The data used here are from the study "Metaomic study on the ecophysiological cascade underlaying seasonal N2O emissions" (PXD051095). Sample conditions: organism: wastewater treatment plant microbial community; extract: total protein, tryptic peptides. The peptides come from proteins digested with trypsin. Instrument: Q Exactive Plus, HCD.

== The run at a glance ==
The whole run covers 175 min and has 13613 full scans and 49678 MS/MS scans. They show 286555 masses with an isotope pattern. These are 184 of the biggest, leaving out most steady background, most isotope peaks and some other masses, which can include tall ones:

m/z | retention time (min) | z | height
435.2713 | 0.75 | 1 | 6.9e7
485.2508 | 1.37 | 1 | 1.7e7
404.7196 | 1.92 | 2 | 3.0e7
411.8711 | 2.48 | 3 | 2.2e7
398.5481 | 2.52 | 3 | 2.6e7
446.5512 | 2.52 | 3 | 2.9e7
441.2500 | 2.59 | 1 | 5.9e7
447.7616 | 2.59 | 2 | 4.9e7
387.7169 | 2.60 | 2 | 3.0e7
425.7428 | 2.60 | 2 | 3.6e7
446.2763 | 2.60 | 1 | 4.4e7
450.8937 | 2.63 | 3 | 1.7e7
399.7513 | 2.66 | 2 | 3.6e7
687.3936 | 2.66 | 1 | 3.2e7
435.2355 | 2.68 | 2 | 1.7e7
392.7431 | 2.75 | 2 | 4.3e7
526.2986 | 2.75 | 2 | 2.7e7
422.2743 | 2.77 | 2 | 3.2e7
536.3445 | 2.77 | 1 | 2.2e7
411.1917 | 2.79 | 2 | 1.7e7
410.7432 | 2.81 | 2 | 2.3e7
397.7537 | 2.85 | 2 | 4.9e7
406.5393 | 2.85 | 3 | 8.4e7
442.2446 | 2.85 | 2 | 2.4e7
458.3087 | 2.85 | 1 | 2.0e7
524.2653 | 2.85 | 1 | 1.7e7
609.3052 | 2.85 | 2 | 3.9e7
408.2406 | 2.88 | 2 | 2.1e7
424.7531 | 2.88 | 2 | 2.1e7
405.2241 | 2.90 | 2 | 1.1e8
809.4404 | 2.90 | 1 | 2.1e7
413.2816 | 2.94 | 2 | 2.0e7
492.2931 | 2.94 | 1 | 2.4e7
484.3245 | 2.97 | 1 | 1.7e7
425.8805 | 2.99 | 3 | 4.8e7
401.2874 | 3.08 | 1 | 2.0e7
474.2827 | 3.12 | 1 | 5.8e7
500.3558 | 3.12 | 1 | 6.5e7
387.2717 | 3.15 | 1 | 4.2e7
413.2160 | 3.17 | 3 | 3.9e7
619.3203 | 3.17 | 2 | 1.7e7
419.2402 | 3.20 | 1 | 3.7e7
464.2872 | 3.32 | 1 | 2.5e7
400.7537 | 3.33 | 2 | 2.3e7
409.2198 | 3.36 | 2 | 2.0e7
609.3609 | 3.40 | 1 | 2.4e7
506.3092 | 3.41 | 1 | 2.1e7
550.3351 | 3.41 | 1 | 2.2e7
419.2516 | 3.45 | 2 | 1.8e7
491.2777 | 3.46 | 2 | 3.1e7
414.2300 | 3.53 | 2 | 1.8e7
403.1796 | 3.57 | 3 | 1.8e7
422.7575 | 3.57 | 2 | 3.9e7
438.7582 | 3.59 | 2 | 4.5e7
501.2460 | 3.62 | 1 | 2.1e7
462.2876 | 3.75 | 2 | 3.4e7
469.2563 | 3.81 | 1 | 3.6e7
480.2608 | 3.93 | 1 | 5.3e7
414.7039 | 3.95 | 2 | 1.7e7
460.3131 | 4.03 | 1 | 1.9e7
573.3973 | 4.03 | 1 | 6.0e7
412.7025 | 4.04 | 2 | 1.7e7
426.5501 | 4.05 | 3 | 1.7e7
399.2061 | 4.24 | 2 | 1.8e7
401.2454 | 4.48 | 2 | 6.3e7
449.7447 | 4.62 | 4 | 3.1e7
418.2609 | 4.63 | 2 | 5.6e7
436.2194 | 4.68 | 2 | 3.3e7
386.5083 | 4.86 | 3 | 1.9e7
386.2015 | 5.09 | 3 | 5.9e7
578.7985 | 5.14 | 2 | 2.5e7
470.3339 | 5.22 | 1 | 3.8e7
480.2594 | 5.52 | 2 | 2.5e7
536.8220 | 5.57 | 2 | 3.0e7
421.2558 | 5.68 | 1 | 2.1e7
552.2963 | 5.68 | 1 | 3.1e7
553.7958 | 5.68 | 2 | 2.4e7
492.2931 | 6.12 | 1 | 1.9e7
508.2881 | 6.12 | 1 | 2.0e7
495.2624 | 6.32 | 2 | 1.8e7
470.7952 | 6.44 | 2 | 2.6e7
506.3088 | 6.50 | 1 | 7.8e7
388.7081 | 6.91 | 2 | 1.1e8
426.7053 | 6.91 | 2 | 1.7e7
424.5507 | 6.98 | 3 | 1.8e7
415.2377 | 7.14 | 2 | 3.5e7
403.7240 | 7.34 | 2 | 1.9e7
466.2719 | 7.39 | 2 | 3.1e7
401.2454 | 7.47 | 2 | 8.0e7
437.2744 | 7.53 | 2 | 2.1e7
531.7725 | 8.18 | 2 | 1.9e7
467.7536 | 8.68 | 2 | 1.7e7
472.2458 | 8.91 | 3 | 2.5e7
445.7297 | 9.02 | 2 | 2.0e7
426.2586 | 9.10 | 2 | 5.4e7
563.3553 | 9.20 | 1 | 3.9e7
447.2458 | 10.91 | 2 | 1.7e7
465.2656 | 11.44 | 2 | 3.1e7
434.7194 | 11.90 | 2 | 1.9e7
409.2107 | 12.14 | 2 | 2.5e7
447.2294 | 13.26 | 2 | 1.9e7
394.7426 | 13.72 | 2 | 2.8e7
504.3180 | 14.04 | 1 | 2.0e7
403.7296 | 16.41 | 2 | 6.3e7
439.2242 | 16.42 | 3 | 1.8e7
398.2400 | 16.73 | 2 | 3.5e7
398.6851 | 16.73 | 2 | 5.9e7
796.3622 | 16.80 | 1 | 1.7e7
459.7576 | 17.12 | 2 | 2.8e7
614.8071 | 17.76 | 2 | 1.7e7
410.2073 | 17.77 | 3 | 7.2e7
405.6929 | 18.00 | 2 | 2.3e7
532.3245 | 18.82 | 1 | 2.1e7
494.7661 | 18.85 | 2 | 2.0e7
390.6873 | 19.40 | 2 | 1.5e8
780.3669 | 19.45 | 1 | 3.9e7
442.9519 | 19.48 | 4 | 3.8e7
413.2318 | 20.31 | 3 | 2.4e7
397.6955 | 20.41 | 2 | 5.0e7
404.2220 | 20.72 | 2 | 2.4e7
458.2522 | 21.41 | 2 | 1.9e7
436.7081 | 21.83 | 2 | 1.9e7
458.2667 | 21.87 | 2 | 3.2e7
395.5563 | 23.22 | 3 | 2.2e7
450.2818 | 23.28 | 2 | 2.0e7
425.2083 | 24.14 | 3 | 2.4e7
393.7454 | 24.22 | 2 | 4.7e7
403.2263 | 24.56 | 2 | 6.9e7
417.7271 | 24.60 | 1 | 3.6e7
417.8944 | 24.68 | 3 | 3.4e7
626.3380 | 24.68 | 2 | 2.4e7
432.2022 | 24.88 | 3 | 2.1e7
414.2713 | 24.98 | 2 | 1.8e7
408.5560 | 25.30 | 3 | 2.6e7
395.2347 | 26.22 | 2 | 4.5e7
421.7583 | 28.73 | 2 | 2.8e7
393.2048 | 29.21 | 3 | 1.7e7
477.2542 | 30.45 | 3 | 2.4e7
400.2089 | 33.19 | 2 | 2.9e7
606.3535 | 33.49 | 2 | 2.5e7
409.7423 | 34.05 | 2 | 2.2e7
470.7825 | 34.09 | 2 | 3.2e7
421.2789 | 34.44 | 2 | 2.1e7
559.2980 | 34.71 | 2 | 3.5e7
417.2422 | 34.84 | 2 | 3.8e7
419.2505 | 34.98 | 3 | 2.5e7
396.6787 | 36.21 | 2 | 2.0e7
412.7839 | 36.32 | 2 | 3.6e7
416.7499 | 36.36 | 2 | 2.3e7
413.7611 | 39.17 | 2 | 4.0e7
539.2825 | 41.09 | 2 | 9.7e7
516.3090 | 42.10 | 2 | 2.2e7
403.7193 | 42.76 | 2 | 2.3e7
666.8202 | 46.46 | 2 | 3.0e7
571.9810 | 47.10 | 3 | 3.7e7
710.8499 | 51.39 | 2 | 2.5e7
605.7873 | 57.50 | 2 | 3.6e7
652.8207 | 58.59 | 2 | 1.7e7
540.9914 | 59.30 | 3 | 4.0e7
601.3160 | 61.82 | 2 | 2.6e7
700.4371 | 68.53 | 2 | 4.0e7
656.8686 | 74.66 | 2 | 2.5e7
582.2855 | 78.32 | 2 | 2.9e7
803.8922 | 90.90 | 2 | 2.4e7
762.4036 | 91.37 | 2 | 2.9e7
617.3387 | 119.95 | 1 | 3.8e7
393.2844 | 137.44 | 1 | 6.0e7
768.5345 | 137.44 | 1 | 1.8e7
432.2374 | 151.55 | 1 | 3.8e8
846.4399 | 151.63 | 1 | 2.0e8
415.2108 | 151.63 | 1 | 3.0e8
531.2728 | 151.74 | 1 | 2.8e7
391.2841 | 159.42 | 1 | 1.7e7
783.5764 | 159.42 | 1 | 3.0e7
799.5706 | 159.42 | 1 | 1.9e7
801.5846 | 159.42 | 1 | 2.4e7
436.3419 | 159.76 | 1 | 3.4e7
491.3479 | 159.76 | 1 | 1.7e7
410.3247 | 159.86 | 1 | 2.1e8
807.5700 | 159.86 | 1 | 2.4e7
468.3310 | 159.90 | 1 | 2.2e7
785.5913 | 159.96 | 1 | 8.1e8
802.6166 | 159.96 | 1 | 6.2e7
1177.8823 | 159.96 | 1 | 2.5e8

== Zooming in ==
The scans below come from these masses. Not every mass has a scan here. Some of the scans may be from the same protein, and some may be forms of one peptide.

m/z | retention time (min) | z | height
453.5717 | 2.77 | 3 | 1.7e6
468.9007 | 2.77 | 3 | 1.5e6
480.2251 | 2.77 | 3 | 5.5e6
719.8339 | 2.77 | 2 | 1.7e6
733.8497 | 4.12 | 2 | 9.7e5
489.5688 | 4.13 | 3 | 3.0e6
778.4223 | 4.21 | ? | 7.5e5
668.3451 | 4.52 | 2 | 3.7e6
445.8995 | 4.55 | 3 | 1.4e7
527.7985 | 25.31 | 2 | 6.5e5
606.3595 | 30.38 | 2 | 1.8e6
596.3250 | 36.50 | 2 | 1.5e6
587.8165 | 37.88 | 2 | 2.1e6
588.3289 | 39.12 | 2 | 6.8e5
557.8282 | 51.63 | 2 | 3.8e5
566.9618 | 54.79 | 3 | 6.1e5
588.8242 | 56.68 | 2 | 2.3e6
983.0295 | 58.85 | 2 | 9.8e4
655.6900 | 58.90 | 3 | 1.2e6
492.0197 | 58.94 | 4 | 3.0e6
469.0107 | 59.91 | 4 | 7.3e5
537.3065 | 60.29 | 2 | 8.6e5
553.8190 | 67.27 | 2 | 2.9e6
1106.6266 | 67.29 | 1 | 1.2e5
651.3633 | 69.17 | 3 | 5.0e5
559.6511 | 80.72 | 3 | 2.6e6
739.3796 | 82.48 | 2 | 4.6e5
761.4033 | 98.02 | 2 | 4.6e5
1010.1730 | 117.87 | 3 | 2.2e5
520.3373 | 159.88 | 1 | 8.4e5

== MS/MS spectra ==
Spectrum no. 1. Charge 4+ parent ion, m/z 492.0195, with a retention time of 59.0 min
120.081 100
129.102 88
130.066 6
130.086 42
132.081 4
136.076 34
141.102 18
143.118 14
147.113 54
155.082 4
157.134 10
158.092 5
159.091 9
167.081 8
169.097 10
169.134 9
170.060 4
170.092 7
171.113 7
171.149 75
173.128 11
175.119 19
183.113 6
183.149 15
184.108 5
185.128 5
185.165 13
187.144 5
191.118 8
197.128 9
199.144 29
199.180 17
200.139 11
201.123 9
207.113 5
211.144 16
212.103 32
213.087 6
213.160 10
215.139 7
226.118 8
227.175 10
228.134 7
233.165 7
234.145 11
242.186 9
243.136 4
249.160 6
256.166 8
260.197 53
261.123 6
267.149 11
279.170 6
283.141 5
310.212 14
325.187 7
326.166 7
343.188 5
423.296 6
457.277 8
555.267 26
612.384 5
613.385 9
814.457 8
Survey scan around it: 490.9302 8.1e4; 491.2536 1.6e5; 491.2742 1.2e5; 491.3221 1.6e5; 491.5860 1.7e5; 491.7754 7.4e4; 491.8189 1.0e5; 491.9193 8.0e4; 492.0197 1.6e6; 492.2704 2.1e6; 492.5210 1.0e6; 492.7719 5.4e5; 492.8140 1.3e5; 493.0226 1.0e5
Peak labels: y1 = 147.11, y2 = 260.20, y6 = 814.46, b2 = 199.14, y1-H2O = 129.10, y1-NH3 = 130.09, a2 = 171.15, a3 = 242.19, int. APN = 283.14, int. PNL = 325.19, int. DWRP = 555.27, immonium W = 159.09
Putative IDs:
1) VVAPNLEANKDWRPDLK (90%)

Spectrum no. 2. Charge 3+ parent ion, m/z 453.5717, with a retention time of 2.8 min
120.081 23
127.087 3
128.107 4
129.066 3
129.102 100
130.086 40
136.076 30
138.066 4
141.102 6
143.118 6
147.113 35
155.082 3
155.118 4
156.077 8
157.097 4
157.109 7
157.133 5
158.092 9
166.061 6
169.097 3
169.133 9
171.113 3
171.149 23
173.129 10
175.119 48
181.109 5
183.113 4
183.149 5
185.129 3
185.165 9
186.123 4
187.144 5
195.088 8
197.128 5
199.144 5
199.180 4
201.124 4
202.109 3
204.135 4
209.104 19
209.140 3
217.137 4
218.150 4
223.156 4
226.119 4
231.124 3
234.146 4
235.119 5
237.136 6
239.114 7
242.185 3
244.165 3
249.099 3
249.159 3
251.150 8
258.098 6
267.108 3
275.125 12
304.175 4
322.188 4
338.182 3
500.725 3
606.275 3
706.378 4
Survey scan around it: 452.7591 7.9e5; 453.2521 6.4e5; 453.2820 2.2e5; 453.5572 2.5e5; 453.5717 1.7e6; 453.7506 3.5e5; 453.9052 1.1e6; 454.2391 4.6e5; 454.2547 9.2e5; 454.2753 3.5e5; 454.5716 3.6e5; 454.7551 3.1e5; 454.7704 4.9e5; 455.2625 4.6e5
Peak labels: y1 = 147.11, y4^2+ = 244.17, b2 = 275.13, b2^2+ = 138.07, b5 = 606.28, b8^2+ = 500.73, y1-H2O = 129.10, y1-NH3 = 130.09
Putative IDs:
1) HHTMVHEQLVK (95%)

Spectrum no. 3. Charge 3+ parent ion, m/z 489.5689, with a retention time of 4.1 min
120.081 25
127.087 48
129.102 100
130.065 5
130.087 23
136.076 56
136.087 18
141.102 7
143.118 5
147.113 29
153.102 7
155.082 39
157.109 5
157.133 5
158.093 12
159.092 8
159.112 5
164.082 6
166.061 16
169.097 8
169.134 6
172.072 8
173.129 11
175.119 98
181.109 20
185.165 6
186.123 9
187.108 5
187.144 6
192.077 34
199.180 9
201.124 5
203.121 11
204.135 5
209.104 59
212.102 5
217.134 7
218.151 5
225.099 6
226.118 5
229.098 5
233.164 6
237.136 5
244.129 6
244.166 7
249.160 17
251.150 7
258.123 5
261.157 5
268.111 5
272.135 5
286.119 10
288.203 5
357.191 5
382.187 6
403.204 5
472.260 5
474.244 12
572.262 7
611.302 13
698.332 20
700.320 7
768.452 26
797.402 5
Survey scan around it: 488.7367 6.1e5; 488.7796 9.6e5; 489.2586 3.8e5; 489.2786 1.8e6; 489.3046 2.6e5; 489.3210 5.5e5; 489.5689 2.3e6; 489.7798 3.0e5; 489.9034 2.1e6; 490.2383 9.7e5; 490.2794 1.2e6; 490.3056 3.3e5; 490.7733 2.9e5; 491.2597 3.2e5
Peak labels: y1 = 175.12, y3 = 403.20, y4 = 474.24, y5 = 611.30, y6 = 698.33, y7 = 797.40, b2 = 155.08, b3 = 286.12, y1-H2O = 157.11, y1-NH3 = 158.09, y2-NH3 = 272.14, b3-H2O = 268.11, a2 = 127.09
Putative IDs:
1) GPMVGNNVSHANNR (99%)

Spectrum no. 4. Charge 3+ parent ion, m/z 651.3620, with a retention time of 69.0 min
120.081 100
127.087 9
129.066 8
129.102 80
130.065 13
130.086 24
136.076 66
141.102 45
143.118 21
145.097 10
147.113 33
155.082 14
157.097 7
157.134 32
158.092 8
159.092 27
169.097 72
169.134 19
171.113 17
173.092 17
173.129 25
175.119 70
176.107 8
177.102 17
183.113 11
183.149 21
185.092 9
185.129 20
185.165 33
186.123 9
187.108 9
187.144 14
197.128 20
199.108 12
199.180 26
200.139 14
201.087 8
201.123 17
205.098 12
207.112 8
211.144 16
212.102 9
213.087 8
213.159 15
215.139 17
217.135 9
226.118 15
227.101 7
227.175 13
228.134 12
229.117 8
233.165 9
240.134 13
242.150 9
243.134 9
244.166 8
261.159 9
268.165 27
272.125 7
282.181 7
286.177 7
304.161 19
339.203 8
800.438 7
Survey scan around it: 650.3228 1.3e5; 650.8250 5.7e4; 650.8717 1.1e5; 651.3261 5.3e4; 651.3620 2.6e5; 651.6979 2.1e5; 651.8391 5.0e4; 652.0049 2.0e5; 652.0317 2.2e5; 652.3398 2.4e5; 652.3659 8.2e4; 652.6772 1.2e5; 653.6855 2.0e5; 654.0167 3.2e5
Peak labels: y1 = 175.12, y16^2+ = 800.44, b2 = 185.13, b3 = 282.18, y1-NH3 = 158.09, a2 = 157.13
Putative IDs:
1) IAPAVAEAAMASGVATRPIR (60%)

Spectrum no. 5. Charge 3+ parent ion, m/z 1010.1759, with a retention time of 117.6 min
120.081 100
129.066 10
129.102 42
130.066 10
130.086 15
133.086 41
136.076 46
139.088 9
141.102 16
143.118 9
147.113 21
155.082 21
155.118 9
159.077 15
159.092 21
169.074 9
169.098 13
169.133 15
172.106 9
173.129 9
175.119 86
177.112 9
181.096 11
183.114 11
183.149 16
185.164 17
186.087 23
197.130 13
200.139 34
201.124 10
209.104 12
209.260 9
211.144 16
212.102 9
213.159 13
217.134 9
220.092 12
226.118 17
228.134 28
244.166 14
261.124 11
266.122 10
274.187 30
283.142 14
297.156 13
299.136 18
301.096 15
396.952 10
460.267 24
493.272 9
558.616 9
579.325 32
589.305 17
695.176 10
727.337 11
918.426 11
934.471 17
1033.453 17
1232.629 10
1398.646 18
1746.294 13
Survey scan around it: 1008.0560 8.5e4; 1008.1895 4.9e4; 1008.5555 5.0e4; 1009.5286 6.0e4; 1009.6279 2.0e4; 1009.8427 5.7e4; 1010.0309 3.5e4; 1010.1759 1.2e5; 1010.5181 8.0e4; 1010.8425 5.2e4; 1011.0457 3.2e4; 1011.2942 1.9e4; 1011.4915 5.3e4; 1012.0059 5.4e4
Peak labels: y1 = 175.12, y2 = 274.19, y3 = 460.27, y4 = 589.31, y7 = 918.43, y8 = 1033.45, y11 = 1398.65, b2 = 201.12, b6 = 579.33, b2-H2O = 183.11, a2 = 173.13, a3 = 244.17, int. PGA = 226.12, int. AHG = 266.12, int. PGAA = 297.16, immonium F = 120.08, immonium W = 159.09
Putative IDs:
1) SIAHGLPASPGAATGQIVFFADEAEEWVR via the M+2 peak (90%)

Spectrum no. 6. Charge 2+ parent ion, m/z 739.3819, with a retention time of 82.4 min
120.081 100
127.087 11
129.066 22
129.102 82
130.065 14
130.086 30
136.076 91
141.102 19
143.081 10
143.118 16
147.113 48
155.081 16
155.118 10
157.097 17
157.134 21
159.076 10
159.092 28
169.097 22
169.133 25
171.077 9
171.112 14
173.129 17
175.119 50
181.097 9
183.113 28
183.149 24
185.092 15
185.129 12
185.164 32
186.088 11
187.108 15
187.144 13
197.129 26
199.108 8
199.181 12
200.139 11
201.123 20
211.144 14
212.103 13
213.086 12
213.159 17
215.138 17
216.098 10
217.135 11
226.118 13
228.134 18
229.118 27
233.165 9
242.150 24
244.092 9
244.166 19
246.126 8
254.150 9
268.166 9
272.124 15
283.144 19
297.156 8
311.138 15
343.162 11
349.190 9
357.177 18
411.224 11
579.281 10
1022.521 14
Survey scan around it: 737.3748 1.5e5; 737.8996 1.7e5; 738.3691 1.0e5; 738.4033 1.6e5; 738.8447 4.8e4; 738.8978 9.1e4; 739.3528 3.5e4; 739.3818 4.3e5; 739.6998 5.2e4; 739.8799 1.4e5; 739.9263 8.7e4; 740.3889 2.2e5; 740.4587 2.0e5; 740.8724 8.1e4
Peak labels: y1 = 147.11, y3 = 349.19, y5 = 579.28, y10 = 1022.52, b2 = 129.07, b3 = 242.15, b4 = 357.18, y1-H2O = 129.10, y1-NH3 = 130.09
Putative IDs:
1) GALDVGATTITEAMK (90%)

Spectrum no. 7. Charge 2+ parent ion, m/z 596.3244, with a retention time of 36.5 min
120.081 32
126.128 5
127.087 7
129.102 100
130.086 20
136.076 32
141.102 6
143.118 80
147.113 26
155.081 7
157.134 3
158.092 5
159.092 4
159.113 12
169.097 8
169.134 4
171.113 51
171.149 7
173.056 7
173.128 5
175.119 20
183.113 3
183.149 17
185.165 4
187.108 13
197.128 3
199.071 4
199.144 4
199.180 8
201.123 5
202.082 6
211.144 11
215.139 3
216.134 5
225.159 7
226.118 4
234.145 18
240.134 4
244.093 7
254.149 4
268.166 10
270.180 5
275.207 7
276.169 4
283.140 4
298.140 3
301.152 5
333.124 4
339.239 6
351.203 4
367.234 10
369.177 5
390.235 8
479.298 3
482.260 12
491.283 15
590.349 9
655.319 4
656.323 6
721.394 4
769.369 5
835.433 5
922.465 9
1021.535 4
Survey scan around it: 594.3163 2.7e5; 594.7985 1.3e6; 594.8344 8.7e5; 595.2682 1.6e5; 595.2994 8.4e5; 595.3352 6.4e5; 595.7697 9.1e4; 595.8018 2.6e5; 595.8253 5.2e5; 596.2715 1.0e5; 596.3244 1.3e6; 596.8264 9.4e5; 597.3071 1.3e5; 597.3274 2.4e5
Peak labels: y1 = 147.11, y2 = 234.15, y4 = 390.24, y5 = 491.28, y6 = 590.35, y9 = 922.47, y10 = 1021.54, b2 = 171.11, b3 = 270.18, y1-H2O = 129.10, y1-NH3 = 130.09, y2-H2O = 216.13, a2 = 143.12, int. ANM(ox) = 333.12
Putative IDs:
1) AVVANM(ox)VTGVSK (99%)

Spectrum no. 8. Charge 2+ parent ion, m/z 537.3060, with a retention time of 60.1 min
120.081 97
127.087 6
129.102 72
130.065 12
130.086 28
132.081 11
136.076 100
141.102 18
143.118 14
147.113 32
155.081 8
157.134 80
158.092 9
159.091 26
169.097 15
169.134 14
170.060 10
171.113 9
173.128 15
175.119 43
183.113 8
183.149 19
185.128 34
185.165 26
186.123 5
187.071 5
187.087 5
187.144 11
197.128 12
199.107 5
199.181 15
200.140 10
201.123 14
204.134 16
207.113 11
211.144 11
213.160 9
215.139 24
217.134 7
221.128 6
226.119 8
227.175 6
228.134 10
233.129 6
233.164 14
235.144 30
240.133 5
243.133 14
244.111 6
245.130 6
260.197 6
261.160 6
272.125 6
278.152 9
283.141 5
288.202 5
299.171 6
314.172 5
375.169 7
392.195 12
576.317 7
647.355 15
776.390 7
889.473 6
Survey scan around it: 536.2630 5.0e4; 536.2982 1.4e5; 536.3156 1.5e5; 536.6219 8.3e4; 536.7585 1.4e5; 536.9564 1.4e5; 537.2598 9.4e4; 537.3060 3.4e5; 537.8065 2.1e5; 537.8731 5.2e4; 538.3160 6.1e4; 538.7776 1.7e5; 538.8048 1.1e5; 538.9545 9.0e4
Peak labels: y1 = 147.11, y2 = 278.15, y3 = 392.20, y5 = 576.32, y6 = 647.36, y7 = 776.39, y8 = 889.47, b2 = 185.13, y1-H2O = 129.10, y1-NH3 = 130.09, y3-NH3 = 375.17, a2 = 157.13, int. EAA = 272.13, int. ALN = 299.17, int. IEA = 314.17
Putative IDs:
1) AIIEAALNMK (99%)

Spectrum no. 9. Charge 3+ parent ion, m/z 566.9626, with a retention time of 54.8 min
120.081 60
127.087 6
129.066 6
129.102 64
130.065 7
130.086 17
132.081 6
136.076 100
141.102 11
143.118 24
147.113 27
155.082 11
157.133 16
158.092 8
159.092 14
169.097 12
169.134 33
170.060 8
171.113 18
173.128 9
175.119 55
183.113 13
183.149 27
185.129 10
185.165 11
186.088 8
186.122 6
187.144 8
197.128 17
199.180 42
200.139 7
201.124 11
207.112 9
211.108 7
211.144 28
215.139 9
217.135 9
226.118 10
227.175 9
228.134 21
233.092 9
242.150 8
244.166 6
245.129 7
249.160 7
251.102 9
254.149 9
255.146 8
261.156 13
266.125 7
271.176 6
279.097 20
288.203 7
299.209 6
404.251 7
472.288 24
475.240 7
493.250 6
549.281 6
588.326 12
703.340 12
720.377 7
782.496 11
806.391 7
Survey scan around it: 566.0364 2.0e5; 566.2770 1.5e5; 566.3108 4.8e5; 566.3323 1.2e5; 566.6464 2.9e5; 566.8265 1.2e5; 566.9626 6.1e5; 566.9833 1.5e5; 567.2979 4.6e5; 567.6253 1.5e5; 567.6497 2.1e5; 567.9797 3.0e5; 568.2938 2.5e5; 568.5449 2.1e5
Peak labels: y1 = 175.12, y3 = 475.24, y4 = 588.33, y5 = 703.34, b2 = 266.13, b5 = 493.25, b7 = 720.38, y1-NH3 = 158.09, int. AVG = 228.13, immonium Y = 136.08
Putative IDs:
1) HQAVGLNYIDIYHR (99%)

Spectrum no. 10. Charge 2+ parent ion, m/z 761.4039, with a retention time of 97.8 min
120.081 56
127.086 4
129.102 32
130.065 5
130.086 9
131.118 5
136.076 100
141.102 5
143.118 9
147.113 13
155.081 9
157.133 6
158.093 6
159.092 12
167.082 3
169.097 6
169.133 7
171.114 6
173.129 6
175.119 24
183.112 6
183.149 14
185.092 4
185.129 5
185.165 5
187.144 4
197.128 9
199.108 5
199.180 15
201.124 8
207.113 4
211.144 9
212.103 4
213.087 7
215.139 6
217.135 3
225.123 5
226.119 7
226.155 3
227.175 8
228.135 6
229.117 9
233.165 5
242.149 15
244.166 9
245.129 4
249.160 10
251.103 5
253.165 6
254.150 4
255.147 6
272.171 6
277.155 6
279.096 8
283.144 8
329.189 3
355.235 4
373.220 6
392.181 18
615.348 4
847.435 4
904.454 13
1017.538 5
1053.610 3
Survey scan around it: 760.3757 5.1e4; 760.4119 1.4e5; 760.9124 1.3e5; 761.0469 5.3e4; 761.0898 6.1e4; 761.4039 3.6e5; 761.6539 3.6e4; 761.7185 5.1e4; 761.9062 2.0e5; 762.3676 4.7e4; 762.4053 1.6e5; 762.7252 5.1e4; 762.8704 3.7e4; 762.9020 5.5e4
Peak labels: y1 = 175.12, y2 = 272.17, y3 = 373.22, y5 = 615.35, y7 = 847.44, y8 = 904.45, y9 = 1017.54, b2 = 229.12, b3 = 392.18, y1-NH3 = 158.09, y2-NH3 = 255.15, a2 = 201.12, immonium Y = 136.08
Putative IDs:
1) LDYLLGTMIETPR (99%)

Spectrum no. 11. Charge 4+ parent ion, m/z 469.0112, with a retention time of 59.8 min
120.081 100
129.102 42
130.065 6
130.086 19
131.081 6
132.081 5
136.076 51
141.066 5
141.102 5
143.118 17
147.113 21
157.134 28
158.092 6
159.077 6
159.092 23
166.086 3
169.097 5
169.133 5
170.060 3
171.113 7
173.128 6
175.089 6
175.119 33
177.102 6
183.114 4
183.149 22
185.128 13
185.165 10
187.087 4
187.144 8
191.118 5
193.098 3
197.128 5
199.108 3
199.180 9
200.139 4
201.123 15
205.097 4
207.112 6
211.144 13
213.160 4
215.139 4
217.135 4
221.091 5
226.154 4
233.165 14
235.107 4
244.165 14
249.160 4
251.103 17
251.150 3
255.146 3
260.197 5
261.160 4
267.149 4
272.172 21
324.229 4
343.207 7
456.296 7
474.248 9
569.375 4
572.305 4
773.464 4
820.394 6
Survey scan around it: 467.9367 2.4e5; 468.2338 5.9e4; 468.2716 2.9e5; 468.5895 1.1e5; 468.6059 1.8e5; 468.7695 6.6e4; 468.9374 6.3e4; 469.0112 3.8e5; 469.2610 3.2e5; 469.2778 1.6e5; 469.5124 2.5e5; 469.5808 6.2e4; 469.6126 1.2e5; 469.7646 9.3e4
Peak labels: y1 = 147.11, y8 = 820.39, b6 = 572.31, y1-H2O = 129.10, y1-NH3 = 130.09, immonium Y = 136.08
Putative IDs:
1) KTGVDALAIAIGTSHGAYK (60%)

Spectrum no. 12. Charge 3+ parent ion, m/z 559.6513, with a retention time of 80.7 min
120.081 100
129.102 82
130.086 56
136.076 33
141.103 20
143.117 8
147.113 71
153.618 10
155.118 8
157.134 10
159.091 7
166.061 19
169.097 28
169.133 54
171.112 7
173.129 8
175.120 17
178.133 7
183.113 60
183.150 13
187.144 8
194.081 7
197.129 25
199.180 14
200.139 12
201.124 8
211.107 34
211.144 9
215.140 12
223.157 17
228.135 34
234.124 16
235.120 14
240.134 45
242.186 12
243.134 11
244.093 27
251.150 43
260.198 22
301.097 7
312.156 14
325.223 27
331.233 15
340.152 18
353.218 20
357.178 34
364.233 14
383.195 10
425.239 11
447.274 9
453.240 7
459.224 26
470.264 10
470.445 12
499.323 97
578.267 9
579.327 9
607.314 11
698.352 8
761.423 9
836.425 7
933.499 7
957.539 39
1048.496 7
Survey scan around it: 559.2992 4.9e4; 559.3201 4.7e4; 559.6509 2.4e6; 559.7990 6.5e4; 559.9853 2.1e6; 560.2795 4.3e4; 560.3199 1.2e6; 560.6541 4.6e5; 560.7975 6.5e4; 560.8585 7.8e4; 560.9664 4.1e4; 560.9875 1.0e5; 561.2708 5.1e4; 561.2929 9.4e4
Peak labels: y1 = 147.11, y2 = 260.20, y3 = 331.23, y5 = 499.32, y7 = 761.42, y9 = 957.54, b2 = 228.14, b3 = 357.18, b4 = 470.26, y1-H2O = 129.10, y1-NH3 = 130.09, y2-H2O = 242.19, b2-NH3 = 211.11, b3-NH3 = 340.15, b4-NH3 = 453.24, a2 = 200.14, int. PAA = 240.13, int. PAAI = 353.22, int. LLH = 364.23, int. LHPV = 447.27, int. PVFD = 459.22, immonium F = 120.08
Putative IDs:
1) LNELLHPVFDPAAIK (99%)

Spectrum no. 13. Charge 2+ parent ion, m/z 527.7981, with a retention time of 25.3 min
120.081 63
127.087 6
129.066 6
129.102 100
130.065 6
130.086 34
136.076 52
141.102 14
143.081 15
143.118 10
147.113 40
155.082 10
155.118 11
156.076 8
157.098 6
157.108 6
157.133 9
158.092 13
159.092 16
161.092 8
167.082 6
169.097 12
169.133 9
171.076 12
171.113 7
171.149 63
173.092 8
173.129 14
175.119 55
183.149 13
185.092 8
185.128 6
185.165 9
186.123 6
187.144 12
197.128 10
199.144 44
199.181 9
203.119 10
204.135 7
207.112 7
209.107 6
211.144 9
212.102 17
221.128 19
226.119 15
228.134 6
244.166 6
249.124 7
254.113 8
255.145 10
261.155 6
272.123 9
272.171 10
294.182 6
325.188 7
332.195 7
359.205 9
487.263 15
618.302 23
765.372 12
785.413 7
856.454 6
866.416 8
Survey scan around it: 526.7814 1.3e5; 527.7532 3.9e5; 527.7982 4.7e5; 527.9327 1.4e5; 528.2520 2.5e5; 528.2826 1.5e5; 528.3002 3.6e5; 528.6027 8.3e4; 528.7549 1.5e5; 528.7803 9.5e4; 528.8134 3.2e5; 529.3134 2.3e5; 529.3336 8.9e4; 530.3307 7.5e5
Peak labels: y1 = 147.11, y2 = 261.16, y3 = 332.20, y7 = 785.41, y8 = 856.45, b2 = 199.14, y1-H2O = 129.10, y1-NH3 = 130.09, a2 = 171.15, int. PNL = 325.19
Putative IDs:
1) VVAPNLEANK (99%)

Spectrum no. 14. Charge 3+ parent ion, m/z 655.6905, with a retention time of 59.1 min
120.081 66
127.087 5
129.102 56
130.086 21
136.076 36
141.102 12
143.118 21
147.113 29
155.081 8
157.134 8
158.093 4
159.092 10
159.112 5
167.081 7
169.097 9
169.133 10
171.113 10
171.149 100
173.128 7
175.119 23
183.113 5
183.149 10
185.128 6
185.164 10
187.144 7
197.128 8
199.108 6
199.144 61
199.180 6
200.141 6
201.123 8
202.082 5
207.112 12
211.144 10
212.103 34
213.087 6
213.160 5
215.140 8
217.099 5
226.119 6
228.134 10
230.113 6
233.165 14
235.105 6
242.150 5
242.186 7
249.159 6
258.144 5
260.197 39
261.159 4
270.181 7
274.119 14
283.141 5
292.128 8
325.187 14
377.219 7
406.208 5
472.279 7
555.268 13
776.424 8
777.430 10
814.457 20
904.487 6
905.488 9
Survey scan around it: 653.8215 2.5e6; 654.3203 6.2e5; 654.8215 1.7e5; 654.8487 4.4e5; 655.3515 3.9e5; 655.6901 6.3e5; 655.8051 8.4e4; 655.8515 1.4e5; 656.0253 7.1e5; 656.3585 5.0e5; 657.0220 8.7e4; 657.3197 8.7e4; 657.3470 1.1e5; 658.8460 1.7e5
Same neutral mass as scan 1, at another charge and at about the same time. Shared peaks include that scan's b2, y1, y2 and y6.
Peak labels: y1 = 147.11, y2 = 260.20, y4 = 472.28, y6 = 814.46, b2 = 199.14, b3 = 270.18, y1-H2O = 129.10, y1-NH3 = 130.09, b8-H2O = 776.42, a2 = 171.15, a3 = 242.19, int. APN = 283.14, int. PNL = 325.19, int. DWRP = 555.27, immonium W = 159.09
Putative IDs:
1) VVAPNLEANKDWRPDLK (90%)

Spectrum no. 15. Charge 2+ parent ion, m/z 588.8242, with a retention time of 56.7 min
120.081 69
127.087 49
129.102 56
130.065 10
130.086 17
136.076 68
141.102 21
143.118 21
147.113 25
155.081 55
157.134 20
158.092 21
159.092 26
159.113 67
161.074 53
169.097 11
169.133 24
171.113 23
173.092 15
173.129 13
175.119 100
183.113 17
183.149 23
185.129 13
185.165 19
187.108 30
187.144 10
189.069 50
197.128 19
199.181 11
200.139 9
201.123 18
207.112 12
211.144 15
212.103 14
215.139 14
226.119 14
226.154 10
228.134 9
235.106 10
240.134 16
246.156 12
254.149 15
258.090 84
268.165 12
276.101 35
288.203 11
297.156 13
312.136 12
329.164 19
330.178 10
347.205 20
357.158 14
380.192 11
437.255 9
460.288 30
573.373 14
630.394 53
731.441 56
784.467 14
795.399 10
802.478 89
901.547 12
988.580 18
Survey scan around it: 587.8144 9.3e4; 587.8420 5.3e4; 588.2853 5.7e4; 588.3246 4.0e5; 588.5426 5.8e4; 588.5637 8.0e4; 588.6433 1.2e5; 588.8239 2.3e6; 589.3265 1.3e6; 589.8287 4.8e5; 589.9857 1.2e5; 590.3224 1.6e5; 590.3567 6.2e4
Peak labels: y1 = 175.12, y2 = 246.16, y3 = 347.21, y4 = 460.29, y5 = 573.37, y6 = 630.39, y7 = 731.44, y8 = 802.48, y9 = 901.55, y10 = 988.58, b2 = 189.07, b3 = 276.10, y1-NH3 = 158.09, y3-NH3 = 330.18, y8-H2O = 784.47, b3-H2O = 258.09, b4-H2O = 357.16, a2 = 161.07, int. VA-CO = 143.12, int. AT-H2O = 155.08, int. SV-CO = 159.11, int. SV-H2O = 169.10, int. VA = 171.11, int. AT = 173.09, int. SV = 187.11, int. LT-CO = 187.14, int. LT-H2O = 197.13, int. LT = 215.14
Putative IDs:
1) GMSVATGILTAR (99%)

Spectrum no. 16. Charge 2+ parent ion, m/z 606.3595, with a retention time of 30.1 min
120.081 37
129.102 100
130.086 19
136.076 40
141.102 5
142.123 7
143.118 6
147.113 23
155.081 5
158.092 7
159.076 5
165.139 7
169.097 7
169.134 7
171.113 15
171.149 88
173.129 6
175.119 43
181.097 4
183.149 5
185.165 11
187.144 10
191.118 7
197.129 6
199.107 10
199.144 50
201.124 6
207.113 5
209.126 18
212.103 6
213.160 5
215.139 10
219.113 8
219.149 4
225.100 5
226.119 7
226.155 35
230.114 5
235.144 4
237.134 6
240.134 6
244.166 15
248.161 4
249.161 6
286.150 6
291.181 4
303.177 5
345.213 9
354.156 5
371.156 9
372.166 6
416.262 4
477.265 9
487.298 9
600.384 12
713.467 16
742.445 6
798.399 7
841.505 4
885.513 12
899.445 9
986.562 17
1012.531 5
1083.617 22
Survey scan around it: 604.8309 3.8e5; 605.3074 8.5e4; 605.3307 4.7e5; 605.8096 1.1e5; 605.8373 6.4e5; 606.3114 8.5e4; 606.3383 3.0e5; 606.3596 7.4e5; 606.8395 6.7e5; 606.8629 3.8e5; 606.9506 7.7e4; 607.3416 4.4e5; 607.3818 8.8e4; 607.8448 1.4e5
Peak labels: y1 = 175.12, y2 = 303.18, y3 = 416.26, y4 = 487.30, y5 = 600.38, y6 = 713.47, y8 = 885.51, y9 = 986.56, y10 = 1083.62, b2 = 226.16, y1-NH3 = 158.09, y2-NH3 = 286.15, b2-NH3 = 209.13, int. PTGD = 371.16
Putative IDs:
1) KPTGDILAIQR (99%)

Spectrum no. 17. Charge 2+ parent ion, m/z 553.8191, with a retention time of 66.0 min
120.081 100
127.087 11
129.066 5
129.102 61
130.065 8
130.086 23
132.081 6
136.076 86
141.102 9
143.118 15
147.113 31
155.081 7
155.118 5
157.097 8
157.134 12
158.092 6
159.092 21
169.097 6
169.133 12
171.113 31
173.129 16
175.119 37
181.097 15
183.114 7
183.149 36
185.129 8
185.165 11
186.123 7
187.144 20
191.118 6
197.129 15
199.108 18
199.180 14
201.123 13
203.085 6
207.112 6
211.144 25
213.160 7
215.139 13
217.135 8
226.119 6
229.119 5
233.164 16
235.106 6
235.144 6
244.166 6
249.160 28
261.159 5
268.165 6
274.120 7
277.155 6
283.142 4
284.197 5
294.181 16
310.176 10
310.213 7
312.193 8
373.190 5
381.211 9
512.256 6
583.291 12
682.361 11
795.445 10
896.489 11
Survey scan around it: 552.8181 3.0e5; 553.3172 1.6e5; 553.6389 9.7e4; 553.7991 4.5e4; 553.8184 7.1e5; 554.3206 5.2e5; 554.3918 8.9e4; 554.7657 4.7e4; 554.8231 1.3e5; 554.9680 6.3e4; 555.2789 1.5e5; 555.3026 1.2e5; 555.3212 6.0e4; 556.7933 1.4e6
Peak labels: y1 = 147.11, y2 = 310.18, y3 = 381.21, y4 = 512.26, y5 = 583.29, y6 = 682.36, y7 = 795.45, y8 = 896.49, b2 = 211.14, b3 = 312.19, y1-H2O = 129.10, y1-NH3 = 130.09, b3-H2O = 294.18, a2 = 183.15, a3 = 284.20, int. AMA = 274.12, int. VAMA = 373.19, immonium Y = 136.08
Putative IDs:
1) LPTIVAMAYK (99%)

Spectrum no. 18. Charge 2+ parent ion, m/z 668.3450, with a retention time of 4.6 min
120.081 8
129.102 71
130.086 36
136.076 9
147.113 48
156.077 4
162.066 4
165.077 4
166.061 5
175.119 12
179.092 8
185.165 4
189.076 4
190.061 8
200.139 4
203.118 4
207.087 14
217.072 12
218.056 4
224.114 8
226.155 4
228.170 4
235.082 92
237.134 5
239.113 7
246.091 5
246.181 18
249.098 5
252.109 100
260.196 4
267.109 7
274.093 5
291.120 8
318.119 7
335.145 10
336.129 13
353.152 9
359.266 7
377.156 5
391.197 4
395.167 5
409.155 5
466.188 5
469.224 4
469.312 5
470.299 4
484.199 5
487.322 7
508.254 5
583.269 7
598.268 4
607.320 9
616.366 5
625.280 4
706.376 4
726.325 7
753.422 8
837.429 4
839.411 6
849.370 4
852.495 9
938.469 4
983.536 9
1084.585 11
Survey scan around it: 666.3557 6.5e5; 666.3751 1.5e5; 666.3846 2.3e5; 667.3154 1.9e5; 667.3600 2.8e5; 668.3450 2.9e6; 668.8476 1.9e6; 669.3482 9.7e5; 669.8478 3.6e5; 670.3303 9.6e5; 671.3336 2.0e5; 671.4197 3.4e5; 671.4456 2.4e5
Peak labels: y1 = 147.11, y2 = 246.18, y3 = 359.27, y4 = 487.32, y5 = 616.37, y6 = 753.42, y7 = 852.50, y8 = 983.54, y9 = 1084.59, b2 = 252.11, b3 = 353.15, b4 = 484.20, b5 = 583.27, b7 = 849.37, y1-H2O = 129.10, y1-NH3 = 130.09, y2-H2O = 228.17, y4-H2O = 469.31, y4-NH3 = 470.30, b2-NH3 = 235.08, b3-H2O = 335.15, b3-NH3 = 336.13, b4-H2O = 466.19, a2 = 224.11, int. VH = 237.13, int. HT = 239.11, int. HE-H2O = 249.10, int. HE = 267.11, int. HEQ-H2O = 377.16, int. HEQ = 395.17, int. HTMV = 469.22, int. HEQL = 508.25
Putative IDs:
1) NHTMVHEQLVK (99%)

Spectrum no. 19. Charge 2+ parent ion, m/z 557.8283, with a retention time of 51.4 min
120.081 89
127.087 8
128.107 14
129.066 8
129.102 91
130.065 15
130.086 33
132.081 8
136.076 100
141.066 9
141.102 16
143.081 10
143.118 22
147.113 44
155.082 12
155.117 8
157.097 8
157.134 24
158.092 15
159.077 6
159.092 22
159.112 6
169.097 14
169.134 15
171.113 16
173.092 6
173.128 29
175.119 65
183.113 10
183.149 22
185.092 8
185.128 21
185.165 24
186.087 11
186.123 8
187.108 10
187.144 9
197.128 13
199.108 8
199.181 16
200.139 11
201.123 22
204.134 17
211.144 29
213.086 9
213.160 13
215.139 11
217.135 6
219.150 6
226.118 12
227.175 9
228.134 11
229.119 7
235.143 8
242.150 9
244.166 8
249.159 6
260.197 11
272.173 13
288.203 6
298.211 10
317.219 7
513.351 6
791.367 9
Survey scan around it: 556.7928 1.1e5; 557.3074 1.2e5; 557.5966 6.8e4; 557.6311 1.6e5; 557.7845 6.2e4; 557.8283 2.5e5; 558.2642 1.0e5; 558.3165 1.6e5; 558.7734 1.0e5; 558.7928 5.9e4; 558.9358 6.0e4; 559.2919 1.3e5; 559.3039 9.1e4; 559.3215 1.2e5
Peak labels: none
Putative IDs: none found

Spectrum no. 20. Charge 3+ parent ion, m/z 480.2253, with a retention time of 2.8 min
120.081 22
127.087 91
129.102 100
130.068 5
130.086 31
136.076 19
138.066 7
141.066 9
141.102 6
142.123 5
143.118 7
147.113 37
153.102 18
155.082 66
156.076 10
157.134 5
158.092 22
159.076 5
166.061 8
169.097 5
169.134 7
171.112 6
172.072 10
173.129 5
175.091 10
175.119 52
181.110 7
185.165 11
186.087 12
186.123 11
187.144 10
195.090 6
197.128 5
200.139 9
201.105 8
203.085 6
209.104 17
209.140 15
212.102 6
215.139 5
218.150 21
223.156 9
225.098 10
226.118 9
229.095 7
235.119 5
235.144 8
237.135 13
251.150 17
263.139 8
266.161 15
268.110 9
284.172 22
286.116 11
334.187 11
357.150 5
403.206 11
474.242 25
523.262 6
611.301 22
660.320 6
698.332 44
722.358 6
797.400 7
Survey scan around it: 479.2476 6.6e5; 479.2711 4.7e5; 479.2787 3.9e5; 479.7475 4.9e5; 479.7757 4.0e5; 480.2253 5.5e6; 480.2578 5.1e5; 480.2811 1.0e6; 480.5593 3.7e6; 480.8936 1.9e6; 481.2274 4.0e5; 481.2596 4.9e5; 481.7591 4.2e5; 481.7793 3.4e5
Peak labels: y1 = 175.12, y3 = 403.21, y4 = 474.24, y5 = 611.30, y6 = 698.33, y7 = 797.40, b2 = 155.08, y1-NH3 = 158.09, b3-H2O = 268.11, a2 = 127.09, int. GNN = 286.12, int. AGNN = 357.15
Putative IDs:
1) GPMAGNNVSHANNR (99%)

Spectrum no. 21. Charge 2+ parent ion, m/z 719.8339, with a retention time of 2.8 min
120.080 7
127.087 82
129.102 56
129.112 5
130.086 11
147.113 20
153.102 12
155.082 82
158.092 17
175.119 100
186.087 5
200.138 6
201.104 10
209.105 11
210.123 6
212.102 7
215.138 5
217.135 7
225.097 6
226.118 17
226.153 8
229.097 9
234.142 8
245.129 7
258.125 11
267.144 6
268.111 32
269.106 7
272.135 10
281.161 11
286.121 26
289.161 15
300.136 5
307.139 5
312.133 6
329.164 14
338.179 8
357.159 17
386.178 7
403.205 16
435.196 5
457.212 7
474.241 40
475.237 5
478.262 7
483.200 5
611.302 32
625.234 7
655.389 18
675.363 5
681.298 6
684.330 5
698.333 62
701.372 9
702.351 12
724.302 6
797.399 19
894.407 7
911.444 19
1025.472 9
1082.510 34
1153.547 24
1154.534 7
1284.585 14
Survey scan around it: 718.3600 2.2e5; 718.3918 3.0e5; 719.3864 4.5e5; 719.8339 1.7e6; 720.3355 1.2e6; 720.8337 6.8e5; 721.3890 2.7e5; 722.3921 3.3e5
The same neutral mass as scan 20, at another charge and at about the same time. Shared peaks include that scan's b2, y1, y3, y4, y5, y6 and y7.
Peak labels: y1 = 175.12, y2 = 289.16, y3 = 403.21, y4 = 474.24, y5 = 611.30, y6 = 698.33, y7 = 797.40, y8 = 911.44, y10 = 1082.51, y11 = 1153.55, y12 = 1284.59, b2 = 155.08, b3 = 286.12, b4 = 357.16, y1-NH3 = 158.09, y2-NH3 = 272.14, y3-NH3 = 386.18, y4-NH3 = 457.21, b3-H2O = 268.11, b7-NH3 = 625.23, b8-NH3 = 724.30, a2 = 127.09, a3 = 258.13, a4 = 329.16, int. AN = 186.09, int. HA = 209.11, int. SH = 225.10, int. PMA = 300.14, immonium R = 129.11
Putative IDs:
1) GPMAGNNVSHANNR (99%)

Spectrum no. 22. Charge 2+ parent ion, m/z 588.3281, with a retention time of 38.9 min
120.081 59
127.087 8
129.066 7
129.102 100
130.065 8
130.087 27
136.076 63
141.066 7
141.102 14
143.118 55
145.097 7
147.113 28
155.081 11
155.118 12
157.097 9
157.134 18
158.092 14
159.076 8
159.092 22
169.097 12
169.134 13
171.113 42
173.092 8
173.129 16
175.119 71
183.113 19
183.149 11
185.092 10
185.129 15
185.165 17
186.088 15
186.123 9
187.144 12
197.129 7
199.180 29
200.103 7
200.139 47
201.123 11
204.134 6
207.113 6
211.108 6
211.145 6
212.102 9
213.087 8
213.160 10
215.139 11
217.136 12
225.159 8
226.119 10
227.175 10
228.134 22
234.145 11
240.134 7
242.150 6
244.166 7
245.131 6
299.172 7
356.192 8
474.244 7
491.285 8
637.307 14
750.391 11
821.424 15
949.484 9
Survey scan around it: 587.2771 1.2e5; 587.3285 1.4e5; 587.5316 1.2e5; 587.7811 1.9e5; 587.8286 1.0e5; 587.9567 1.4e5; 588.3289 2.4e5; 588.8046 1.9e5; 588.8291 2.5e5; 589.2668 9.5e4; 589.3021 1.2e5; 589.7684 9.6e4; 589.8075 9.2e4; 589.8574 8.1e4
Relative to scan 7, this peptide measures about 15.99 Da lighter. Recurring here: that scan's b2, y1, y2 and y5.
Peak labels: y1 = 147.11, y2 = 234.15, y5 = 491.29, b2 = 171.11, y1-H2O = 129.10, y1-NH3 = 130.09, a2 = 143.12
Putative IDs:
1) AVVANMVTGVSK (75%)
2) LANGMVVKSEK (5%)
More than one sequence is compatible with the scan.

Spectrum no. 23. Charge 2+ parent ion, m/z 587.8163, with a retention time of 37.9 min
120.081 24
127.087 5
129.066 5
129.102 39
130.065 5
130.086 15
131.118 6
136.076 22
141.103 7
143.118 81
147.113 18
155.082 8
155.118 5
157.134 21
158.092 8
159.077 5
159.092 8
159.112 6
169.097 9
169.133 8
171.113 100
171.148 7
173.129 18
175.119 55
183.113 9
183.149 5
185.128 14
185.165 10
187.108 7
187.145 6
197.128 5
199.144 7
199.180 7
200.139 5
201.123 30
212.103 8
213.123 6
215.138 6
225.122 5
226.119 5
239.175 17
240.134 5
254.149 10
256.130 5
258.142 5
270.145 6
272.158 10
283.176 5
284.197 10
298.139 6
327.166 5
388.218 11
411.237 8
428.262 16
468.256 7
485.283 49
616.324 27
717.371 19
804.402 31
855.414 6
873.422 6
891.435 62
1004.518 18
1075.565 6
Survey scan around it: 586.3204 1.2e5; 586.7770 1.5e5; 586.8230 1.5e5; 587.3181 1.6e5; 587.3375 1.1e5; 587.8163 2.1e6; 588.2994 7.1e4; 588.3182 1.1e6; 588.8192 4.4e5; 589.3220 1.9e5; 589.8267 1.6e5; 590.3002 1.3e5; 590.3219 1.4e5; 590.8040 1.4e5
Peak labels: y1 = 175.12, y4 = 428.26, y5 = 485.28, y6 = 616.32, y7 = 717.37, y8 = 804.40, y9 = 891.44, b2 = 185.13, b3 = 284.20, y1-NH3 = 158.09, y4-NH3 = 411.24, y5-NH3 = 468.26, y9-H2O = 873.42, a2 = 157.13, int. GPG = 212.10, int. PGV = 254.15
Putative IDs:
1) IAVSSTMGPGVR (99%)

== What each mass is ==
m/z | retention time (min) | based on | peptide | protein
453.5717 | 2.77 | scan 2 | HHTMVHEQLVK | Citrate synthase (A0A080M9B8)
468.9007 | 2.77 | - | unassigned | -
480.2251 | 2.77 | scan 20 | GPMAGNNVSHANNR | rpmB
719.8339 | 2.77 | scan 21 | GPMAGNNVSHANNR | rpmB
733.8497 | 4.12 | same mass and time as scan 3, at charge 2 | GPMVGNNVSHANNR | a variant or close relative of rpmB
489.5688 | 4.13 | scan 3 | GPMVGNNVSHANNR | a variant or close relative of rpmB
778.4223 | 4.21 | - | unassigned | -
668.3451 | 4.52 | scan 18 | NHTMVHEQLVK | a variant or close relative of Citrate synthase (A0A080M9B8)
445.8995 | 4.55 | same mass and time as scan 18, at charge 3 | NHTMVHEQLVK | a variant or close relative of Citrate synthase (A0A080M9B8)
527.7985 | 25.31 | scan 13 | VVAPNLEANK | Poly(3-hydroxyalkanoate) polymerase subunit PhaE (A0A5S4ETM2)
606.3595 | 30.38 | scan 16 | KPTGDILAIQR | Fructose-1,6-bisphosphate aldolase (A0A1H5SH23)
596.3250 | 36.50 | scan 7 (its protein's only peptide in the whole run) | AVVANM(ox)VTGVSK | 50S ribosomal protein L6 (A0A080LYL5) (rests on one peptide)
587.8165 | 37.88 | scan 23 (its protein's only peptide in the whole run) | IAVSSTMGPGVR | rplA (rests on one peptide)
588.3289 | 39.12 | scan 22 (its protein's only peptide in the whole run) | AVVANMVTGVSK (uncertain) | 50S ribosomal protein L6 (A0A080LYL5), if the peptide is right (rests on one peptide)
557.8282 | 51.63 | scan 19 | unassigned | -
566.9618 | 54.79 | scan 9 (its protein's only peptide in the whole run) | HQAVGLNYIDIYHR | Quinone oxidoreductase 1 (A0A080LYT3) (rests on one peptide)
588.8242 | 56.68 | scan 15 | GMSVATGILTAR | Pyruvate, phosphate dikinase (A0A6A7RVL7)
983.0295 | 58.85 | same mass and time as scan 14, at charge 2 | VVAPNLEANKDWRPDLK | Poly(3-hydroxyalkanoate) polymerase subunit PhaE (A0A5S4ETM2)
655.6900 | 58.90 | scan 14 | VVAPNLEANKDWRPDLK | Poly(3-hydroxyalkanoate) polymerase subunit PhaE (A0A5S4ETM2)
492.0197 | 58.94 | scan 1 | VVAPNLEANKDWRPDLK | Poly(3-hydroxyalkanoate) polymerase subunit PhaE (A0A5S4ETM2)
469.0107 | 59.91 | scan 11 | KTGVDALAIAIGTSHGAYK (uncertain) | Fructose-1,6-bisphosphate aldolase (A0A1H5SH23), if the peptide is right
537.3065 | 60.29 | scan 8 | AIIEAALNMK | Pyruvate, phosphate dikinase (A0A6A7RVL7)
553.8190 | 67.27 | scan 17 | LPTIVAMAYK | Citrate synthase (A0A080M9B8)
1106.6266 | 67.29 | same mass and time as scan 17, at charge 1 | LPTIVAMAYK | Citrate synthase (A0A080M9B8)
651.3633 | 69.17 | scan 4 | IAPAVAEAAMASGVATRPIR (uncertain) | NADP-dependent malic enzyme (A0A6A7RRG1), if the peptide is right
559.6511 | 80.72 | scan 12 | LNELLHPVFDPAAIK | Pyruvate, phosphate dikinase (A0A6A7RVL7)
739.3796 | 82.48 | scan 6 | GALDVGATTITEAMK | NADP-dependent malic enzyme (A0A6A7RRG1)
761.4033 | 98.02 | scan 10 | LDYLLGTMIETPR | a variant or close relative of Pyruvate, phosphate dikinase (A0A6A7RVL7)
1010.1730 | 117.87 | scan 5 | SIAHGLPASPGAATGQIVFFADEAEEWVR via the M+2 peak | Pyruvate, phosphate dikinase (A0A6A7RVL7)
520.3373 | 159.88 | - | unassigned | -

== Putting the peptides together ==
- Scans 1, 13 and 14: 2 peptides of Poly(3-hydroxyalkanoate) polymerase subunit PhaE (ACCUM_0740, A0A5S4ETM2, Candidatus Accumulibacter). These scans cover residues 88-104 of its 359 residues.
- Scans 2, 17 and 18: 3 peptides of Citrate synthase (gltA_1, A0A080M9B8, Candidatus Accumulibacter) or of its close relatives.
- Scans 3, 20 and 21: 2 peptides of Large ribosomal subunit protein bL28 (rpmB, A0A5S4ES78, Candidatus Accumulibacter) or of its close relatives.
- Scans 5, 8, 10, 12 and 15: 5 peptides of Pyruvate, phosphate dikinase (CRU78_13630, A0A6A7RVL7, Candidatus Accumulibacter) or of its close relatives.